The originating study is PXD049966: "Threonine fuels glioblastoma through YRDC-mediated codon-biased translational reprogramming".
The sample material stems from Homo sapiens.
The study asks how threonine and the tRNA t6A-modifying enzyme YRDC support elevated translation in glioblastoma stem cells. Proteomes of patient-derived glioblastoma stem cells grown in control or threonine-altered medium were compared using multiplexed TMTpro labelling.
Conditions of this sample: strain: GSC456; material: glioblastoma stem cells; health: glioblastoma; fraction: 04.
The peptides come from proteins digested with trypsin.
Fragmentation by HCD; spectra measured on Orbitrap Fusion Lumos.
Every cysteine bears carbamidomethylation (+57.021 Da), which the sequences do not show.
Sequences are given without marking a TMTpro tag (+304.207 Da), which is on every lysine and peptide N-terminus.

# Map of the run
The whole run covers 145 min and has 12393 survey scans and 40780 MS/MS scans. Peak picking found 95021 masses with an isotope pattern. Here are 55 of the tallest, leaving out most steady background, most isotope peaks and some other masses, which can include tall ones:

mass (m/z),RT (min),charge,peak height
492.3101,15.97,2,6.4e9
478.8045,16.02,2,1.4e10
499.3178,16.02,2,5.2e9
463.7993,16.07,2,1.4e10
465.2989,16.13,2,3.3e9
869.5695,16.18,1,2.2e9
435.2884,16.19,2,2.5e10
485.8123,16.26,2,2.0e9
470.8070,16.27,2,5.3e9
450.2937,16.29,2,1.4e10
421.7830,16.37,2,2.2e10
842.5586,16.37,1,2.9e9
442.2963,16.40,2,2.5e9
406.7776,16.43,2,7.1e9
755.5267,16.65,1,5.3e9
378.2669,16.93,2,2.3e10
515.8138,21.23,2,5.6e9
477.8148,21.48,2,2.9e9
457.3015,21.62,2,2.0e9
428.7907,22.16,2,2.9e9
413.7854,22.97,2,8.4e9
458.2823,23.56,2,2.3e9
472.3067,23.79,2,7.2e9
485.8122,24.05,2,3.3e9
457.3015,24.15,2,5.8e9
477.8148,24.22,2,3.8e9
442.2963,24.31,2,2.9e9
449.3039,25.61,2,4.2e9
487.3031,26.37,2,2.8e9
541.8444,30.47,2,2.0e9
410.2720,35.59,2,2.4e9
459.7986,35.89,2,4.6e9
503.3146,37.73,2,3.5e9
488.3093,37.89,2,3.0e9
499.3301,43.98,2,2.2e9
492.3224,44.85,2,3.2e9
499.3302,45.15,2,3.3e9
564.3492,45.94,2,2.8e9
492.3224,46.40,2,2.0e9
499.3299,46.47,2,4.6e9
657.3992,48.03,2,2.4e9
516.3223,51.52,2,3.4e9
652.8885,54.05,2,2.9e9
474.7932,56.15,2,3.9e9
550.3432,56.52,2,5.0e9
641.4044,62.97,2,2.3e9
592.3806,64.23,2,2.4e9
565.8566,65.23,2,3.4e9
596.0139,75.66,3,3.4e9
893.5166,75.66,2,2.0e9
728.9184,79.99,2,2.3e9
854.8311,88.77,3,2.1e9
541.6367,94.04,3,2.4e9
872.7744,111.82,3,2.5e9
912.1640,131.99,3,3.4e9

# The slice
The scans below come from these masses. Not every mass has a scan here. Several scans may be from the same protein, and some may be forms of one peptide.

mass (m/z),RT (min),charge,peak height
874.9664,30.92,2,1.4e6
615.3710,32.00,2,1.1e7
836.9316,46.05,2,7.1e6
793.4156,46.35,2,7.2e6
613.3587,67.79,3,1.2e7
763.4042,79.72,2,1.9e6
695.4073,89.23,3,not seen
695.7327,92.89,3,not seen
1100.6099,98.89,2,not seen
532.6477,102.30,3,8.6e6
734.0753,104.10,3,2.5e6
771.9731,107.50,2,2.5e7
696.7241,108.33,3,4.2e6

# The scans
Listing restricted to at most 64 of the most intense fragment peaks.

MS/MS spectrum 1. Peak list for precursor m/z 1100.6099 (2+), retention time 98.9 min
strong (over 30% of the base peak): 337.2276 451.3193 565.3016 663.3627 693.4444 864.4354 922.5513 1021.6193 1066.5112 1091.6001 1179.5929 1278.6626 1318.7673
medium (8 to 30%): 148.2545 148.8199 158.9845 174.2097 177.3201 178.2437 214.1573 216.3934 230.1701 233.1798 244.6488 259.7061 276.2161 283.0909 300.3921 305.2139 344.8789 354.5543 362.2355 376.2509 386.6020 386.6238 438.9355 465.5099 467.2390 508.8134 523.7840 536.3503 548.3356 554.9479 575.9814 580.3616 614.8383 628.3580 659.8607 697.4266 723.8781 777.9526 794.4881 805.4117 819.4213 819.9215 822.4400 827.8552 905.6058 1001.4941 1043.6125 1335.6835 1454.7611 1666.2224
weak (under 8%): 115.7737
Annotation: 451.32: y1 +K | 580.36: y2 +E | 693.44: y3 +L | 794.49: y4 +T | 922.55: y6 +GA | 1021.62: y7 +V | 362.24: b1 +G | 548.34: b3 +SV | 663.36: b4 +D | 864.44: b6 +SN | 1066.51: b7 +W(ox) | 1179.59: b8 +I | 1278.66: b9 +V | 1335.68: b10 +G | 1318.77: y9-H2O | 1091.60: precursor-H2O 2+ | 305.21: cleaved tag
Best match: GSVDSNW(ox)IVGATLEK
How sure: strong
Source protein: Mitochondrial import receptor subunit TOM40 homolog (TOMM40, O96008)

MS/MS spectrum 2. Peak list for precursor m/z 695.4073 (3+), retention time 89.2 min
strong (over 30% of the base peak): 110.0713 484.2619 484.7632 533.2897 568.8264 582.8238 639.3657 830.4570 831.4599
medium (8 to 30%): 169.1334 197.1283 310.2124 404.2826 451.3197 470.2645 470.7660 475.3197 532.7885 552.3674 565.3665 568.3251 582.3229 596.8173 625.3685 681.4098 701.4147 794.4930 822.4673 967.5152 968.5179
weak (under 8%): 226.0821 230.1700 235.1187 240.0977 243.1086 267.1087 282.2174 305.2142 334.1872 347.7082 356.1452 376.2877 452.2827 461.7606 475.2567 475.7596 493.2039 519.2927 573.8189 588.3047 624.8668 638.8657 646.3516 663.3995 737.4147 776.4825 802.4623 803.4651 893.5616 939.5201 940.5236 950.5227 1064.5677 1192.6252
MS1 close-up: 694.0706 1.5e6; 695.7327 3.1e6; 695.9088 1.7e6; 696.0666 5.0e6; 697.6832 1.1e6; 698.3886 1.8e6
Annotation: 451.32: y1 +K | 552.37: y2 +T | 452.28: b1 +F | 565.37: b2 +L | 822.47: b4 +EQ | 950.52: b5 +Q | 1064.57: b6 +N | 1192.63: b7 +Q | 663.40: y3-NH3 | 776.48: y4-NH3 | 305.21: cleaved tag
Best match: FLEQQNQVLQTK
How sure: strong
Source protein: Keratin, type II cytoskeletal 1 (KRT1, P04264) (or a close relative), a common contaminant

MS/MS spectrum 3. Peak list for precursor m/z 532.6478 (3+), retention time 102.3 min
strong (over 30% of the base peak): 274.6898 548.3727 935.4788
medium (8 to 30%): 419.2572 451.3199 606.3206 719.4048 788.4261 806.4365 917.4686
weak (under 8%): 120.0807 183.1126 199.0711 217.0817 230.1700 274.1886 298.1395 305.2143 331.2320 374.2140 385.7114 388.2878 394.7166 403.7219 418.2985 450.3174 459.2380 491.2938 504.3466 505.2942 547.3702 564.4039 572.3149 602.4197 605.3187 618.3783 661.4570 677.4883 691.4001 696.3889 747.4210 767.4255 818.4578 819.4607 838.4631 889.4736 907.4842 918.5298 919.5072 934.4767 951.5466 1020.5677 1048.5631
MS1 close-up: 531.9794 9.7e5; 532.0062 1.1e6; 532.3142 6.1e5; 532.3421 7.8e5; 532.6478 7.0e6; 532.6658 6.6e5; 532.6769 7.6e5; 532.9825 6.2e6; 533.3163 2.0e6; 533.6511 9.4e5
Annotation: 451.32: y1 +K | 548.37: y2 +P | 274.69: y2 2+ | 661.46: y3 +L | 331.23: y3 2+ | 491.29: b1 +W | 606.32: b2 +D | 719.40: b3 +L | 806.44: b4 +S | 935.48: b5 +E | 1048.56: b6 +L | 788.43: b4-H2O | 917.47: b5-H2O | 907.48: a5 | 1020.57: a6 | 199.07: internal SE-H2O | 217.08: internal SE | 305.21: cleaved tag
Best match: WDLSELPK
How sure: very strong
Source protein: Probable ATP-dependent RNA helicase DDX17 (DDX17, Q92841)

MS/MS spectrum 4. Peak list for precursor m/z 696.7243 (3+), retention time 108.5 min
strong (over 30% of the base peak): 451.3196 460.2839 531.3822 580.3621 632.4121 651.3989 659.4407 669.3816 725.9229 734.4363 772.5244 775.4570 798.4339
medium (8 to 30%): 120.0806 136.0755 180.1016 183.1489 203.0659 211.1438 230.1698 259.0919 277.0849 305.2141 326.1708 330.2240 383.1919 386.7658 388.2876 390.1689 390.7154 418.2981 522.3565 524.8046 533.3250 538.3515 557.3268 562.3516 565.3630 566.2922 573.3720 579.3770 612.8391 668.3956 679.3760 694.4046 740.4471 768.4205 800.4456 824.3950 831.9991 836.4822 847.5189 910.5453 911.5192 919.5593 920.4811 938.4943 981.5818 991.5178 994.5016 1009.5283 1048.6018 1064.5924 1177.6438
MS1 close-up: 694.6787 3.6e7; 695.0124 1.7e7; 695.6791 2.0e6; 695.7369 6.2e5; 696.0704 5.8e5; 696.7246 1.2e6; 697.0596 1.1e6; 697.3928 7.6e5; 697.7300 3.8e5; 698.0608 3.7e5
Annotation: 451.32: y1 +K | 580.36: y2 +E | 651.40: y3 +A | 798.43: y4 +M(ox) | 911.52: y5 +I | 418.30: b1 +L | 531.38: b2 +I | 659.44: b3 +Q | 772.52: b4 +L | 919.56: b5 +M(ox) | 1048.60: b6 +E | 1177.64: b7 +E | 562.35: y2-H2O | 734.44: y4-CH4SO | 390.72: y4-H2O 2+ | 847.52: y5-CH4SO | 390.17: internal LM(ox)E | 305.21: cleaved tag
Best match: LIQLM(ox)EEIM(ox)AEK
How sure: very strong
Source protein: Probable ATP-dependent RNA helicase DDX17 (DDX17, Q92841)

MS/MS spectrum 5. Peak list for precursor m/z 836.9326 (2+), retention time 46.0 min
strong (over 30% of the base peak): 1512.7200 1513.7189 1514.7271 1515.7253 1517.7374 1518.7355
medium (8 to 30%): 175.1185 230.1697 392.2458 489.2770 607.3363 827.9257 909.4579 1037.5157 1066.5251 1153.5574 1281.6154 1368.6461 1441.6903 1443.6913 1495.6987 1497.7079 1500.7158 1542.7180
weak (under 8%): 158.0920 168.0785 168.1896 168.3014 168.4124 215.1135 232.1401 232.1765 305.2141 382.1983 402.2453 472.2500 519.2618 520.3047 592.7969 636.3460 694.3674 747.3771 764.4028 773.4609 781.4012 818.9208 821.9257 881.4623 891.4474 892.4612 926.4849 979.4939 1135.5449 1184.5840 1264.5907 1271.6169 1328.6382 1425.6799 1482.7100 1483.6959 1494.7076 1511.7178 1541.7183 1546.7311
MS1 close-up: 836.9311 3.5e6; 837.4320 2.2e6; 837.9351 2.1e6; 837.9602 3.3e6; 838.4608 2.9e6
Annotation: 175.12: y1 +R | 232.14: y2 +G | 402.25: y4 +GI | 489.28: y5 +S | 636.35: y6 +F | 764.40: y7 +Q | 892.46: y8 +Q | 979.49: y9 +S | 1066.53: y10 +S | 1153.56: y11 +S | 1281.62: y12 +Q | 392.25: b1 +S | 520.30: b2 +Q | 607.34: b3 +S | 694.37: b4 +S | 781.40: b5 +S | 909.46: b6 +Q | 1037.52: b7 +Q | 1184.58: b8 +F | 1271.62: b9 +S | 1328.64: b10 +G | 158.09: y1-NH3 | 215.11: y2-NH3 | 472.25: y5-NH3 | 747.38: y7-NH3 | 1135.54: y11-H2O | 1264.59: y12-NH3 | 891.45: b6-H2O | 881.46: a6 | 827.93: precursor-H2O 2+ | 305.21: cleaved tag
Best match: SQSSSQQFSGIGR
How sure: very strong
Source protein: Probable ATP-dependent RNA helicase DDX17 (DDX17, Q92841)

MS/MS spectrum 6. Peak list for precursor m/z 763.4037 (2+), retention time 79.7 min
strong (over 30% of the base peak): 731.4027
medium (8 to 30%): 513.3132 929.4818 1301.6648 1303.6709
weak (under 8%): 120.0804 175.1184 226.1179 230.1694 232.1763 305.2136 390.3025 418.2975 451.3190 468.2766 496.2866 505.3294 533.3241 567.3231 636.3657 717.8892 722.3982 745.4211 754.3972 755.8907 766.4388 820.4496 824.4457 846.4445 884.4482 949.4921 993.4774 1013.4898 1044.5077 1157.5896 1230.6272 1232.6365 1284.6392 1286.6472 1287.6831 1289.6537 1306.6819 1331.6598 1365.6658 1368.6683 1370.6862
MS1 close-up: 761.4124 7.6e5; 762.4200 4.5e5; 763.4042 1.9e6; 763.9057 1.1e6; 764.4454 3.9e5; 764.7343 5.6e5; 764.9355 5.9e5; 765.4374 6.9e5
Annotation: 175.12: y1 +R | 513.31: y4 +PQI | 846.44: y7 +GFE | 993.48: y8 +M(ox) | 418.30: b1 +L | 533.32: b2 +D | 884.45: b5 +M(ox)GF | 1013.49: b6 +E | 496.29: y4-NH3 | 929.48: y8-CH4SO | 1044.51: y9-CH4SO | 820.45: b5-CH4SO | 949.49: b6-CH4SO | 1287.68: b9-CH4SO | 390.30: a1 | 505.33: a2 | 731.40: precursor-CH4SO 2+ | 754.40: precursor-H2O 2+ | 120.08: imm F | 305.21: cleaved tag
Best match: LDM(ox)GFEPQIR
How sure: very strong
Source protein: Probable ATP-dependent RNA helicase DDX17 (DDX17, Q92841) (or a close relative)

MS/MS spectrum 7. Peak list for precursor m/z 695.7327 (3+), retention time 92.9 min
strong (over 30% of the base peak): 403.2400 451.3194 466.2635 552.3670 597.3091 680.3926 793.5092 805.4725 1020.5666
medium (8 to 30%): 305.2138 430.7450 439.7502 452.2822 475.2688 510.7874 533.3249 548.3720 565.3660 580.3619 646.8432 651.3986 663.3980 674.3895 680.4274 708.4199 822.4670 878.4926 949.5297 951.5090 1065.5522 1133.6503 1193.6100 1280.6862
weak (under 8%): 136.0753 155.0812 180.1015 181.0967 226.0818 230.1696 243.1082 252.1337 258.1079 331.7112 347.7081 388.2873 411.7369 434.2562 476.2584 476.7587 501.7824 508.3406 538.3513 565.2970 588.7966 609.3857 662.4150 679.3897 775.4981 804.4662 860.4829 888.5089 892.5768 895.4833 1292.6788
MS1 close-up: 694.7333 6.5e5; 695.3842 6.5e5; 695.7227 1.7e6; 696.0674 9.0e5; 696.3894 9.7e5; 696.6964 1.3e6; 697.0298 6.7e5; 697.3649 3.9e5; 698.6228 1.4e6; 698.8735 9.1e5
Compared with scan 2, this peptide measures about 0.98 Da heavier. Recurring here: scan 2's b1, b2, b4, y1 and y2. Moved by the same mass: that scan's b5 to 951.51, b6 to 1065.55, b7 to 1193.61.
Annotation: 451.32: y1 +K | 552.37: y2 +T | 680.43: y3 +Q | 793.51: y4 +L | 892.58: y5 +V | 452.28: b1 +F | 565.37: b2 +L | 822.47: b4 +EQ | 951.51: b5 +Q(deam) | 1065.55: b6 +N | 1193.61: b7 +Q | 1292.68: b8 +V | 662.42: y3-H2O | 663.40: y3-NH3 | 331.71: y3-H2O 2+ | 775.50: y4-H2O | 305.21: cleaved tag
Best match: FLEQQ(deam)NQVLQTK
How sure: very strong
Source protein: Keratin, type II cytoskeletal 1 (KRT1, P04264) (or a close relative), a common contaminant

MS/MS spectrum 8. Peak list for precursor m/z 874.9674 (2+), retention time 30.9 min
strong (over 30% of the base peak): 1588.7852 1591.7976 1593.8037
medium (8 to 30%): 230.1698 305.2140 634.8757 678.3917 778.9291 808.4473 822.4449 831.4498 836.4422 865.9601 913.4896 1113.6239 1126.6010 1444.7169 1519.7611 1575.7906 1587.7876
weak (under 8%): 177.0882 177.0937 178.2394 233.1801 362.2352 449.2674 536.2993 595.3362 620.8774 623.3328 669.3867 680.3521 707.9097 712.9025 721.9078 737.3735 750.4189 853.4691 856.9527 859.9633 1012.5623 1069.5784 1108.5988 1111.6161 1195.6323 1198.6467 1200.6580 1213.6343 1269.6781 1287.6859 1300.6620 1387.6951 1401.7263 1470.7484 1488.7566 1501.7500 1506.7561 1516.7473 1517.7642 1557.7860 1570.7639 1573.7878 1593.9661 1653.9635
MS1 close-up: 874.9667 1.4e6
Annotation: 913.49: y7 | 1012.56: y8 +V | 1069.58: y9 +G | 1126.60: y10 +G | 1213.63: y11 +S | 1300.66: y12 +S | 1387.70: y13 +S | 362.24: b1 +G | 449.27: b2 +S | 536.30: b3 +S | 623.33: b4 +S | 680.35: b5 +G | 737.37: b6 +G | 836.44: b7 +V | 634.88: b8 2+ +K | 678.39: b9 2+ +S | 721.91: b10 2+ +S | 750.42: b11 2+ +G | 778.93: b12 2+ +G | 822.44: b13 2+ +S | 1108.60: y10-H2O | 1195.63: y11-H2O | 669.39: b9-H2O 2+ | 712.90: b10-H2O 2+ | 595.34: a4 | 808.45: a7 | 865.96: precursor-H2O 2+ | 305.21: cleaved tag
Best match: GSSSGGVKSSGGSS
How sure: very strong
Source protein: Keratin, type II cytoskeletal 1 (KRT1, P04264) (or a close relative), a common contaminant

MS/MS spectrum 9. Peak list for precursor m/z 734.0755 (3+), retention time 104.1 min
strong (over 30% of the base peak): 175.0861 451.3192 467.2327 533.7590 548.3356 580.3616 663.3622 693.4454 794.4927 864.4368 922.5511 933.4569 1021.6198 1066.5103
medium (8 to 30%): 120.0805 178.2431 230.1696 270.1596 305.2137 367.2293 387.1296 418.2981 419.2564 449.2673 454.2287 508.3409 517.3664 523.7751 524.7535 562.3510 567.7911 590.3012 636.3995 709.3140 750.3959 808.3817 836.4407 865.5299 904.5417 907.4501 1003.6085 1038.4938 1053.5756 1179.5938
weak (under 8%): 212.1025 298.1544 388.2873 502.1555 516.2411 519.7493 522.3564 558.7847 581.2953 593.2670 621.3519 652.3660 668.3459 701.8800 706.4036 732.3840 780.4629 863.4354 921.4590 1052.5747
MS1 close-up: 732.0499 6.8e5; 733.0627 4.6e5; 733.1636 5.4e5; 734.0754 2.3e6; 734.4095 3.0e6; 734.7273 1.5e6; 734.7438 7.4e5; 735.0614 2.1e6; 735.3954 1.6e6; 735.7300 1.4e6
The same neutral mass as scan 1, in a different charge state, but 5 min later. Shared peaks include scan 1's b7, b8, y1, y2, y3, y4, y6 and y7.
Annotation: 451.32: y1 +K | 580.36: y2 +E | 693.45: y3 +L | 794.49: y4 +T | 865.53: y5 +A | 922.55: y6 +G | 1021.62: y7 +V | 449.27: b2 +GS | 548.34: b3 +V | 663.36: b4 +D | 750.40: b5 +S | 864.44: b6 +N | 1066.51: b7 +W(ox) | 1179.59: b8 +I | 562.35: y2-H2O | 904.54: y6-H2O | 1003.61: y7-H2O | 732.38: b5-H2O | 836.44: a6 | 305.21: cleaved tag
Best match: GSVDSNW(ox)IVGATLEK
How sure: strong
Source protein: Mitochondrial import receptor subunit TOM40 homolog (TOMM40, O96008)

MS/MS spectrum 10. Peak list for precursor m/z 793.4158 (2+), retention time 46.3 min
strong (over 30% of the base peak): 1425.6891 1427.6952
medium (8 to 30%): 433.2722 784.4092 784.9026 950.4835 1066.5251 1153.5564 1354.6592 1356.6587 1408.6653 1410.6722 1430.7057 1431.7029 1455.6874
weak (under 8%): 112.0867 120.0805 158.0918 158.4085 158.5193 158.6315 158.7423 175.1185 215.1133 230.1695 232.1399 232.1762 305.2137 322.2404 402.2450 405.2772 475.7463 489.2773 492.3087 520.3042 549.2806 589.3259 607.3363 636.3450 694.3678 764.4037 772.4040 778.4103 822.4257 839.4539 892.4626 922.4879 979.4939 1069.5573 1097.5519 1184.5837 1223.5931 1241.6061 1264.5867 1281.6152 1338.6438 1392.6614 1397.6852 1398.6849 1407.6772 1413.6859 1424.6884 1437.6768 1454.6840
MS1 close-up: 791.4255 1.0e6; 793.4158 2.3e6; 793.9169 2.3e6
Against scan 5, this peptide measures about 87.03 Da lighter. The peaks in common include scan 5's y4, y5, y6, y7, y8, y9, y10 and y11. Moved by the same mass: that scan's b2 to 433.27 (b1 here), b3 to 520.30 (b2 here), b4 to 607.34 (b3 here), b5 to 694.37 (b4 here), b6 to 822.43 (b5 here).
Annotation: 175.12: y1 +R | 232.14: y2 +G | 402.25: y4 +GI | 489.28: y5 +S | 636.35: y6 +F | 764.40: y7 +Q | 892.46: y8 +Q | 979.49: y9 +S | 1066.53: y10 +S | 1153.56: y11 +S | 433.27: b1 +Q | 520.30: b2 +S | 607.34: b3 +S | 694.37: b4 +S | 822.43: b5 +Q | 950.48: b6 +Q | 1097.55: b7 +F | 1184.58: b8 +S | 1241.61: b9 +G | 158.09: y1-NH3 | 215.11: y2-NH3 | 589.33: b3-H2O | 1223.59: b9-H2O | 405.28: a1 | 492.31: a2 | 922.49: a6 | 1069.56: a7 | 784.41: precursor-H2O 2+ | 784.90: precursor-NH3 2+ | 112.09: imm R-NH3 | 120.08: imm F | 305.21: cleaved tag
Best match: QSSSQQFSGIGR
How sure: very strong
Source protein: Probable ATP-dependent RNA helicase DDX17 (DDX17, Q92841)

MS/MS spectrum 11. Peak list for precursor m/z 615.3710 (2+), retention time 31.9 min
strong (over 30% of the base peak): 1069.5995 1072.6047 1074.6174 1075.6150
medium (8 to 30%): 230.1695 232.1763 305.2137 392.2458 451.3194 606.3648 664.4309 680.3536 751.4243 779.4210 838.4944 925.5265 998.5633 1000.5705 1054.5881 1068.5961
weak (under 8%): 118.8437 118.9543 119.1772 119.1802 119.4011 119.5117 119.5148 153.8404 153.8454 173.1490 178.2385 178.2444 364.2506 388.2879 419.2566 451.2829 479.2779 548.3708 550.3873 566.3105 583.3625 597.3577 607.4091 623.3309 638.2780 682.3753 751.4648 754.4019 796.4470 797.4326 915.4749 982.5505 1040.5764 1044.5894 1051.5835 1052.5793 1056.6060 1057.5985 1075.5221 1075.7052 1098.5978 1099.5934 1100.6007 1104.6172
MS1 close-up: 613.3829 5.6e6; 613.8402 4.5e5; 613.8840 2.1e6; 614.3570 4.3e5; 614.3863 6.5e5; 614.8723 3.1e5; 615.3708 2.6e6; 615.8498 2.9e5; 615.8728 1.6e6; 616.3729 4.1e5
Annotation: 451.32: y1 +K | 550.39: y2 +V | 607.41: y3 +G | 664.43: y4 +G | 751.46: y5 +S | 838.49: y6 +S | 392.25: b1 +S | 479.28: b2 +S | 566.31: b3 +S | 623.33: b4 +G | 680.35: b5 +G | 779.42: b6 +V | 364.25: a1 | 451.28: a2 | 751.42: a6 | 606.36: precursor-H2O 2+ | 305.21: cleaved tag
Best match: SSSGGVK
How sure: very strong
Source protein: Keratin, type II cytoskeletal 1 (KRT1, P04264) (or a close relative), a common contaminant

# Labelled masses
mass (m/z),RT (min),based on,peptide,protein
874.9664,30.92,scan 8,GSSSGGVKSSGGSS,"KRT1 (or a close relative), a contaminant"
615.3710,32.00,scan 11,SSSGGVK,"KRT1 (or a close relative), a contaminant"
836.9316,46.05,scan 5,SQSSSQQFSGIGR,DDX17
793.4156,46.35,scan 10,QSSSQQFSGIGR,DDX17
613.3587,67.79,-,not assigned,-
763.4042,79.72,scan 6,LDM(ox)GFEPQIR,DDX17 (or a close relative)
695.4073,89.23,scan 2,FLEQQNQVLQTK,"KRT1 (or a close relative), a contaminant"
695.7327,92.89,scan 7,FLEQQ(deam)NQVLQTK,"KRT1 (or a close relative), a contaminant"
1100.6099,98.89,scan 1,GSVDSNW(ox)IVGATLEK,TOMM40
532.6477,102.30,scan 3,WDLSELPK,DDX17
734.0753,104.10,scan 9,GSVDSNW(ox)IVGATLEK,TOMM40
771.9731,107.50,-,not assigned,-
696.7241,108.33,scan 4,LIQLM(ox)EEIM(ox)AEK,DDX17

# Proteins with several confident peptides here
- Scans 2, 7, 8 and 11: 3 peptides of Keratin, type II cytoskeletal 1 (KRT1, P04264), a common contaminant. These scans cover residues 200-211 and 617-630 of its 644 residues. 1 of the peptides could also come from a close relative.
- Scans 3, 4, 5, 6 and 10: 5 peptides of Probable ATP-dependent RNA helicase DDX17 (DDX17, Q92841). These scans cover residues 122-129, 331-340, 406-417 and 672-684 of its 729 residues. 1 of the peptides could also come from a close relative.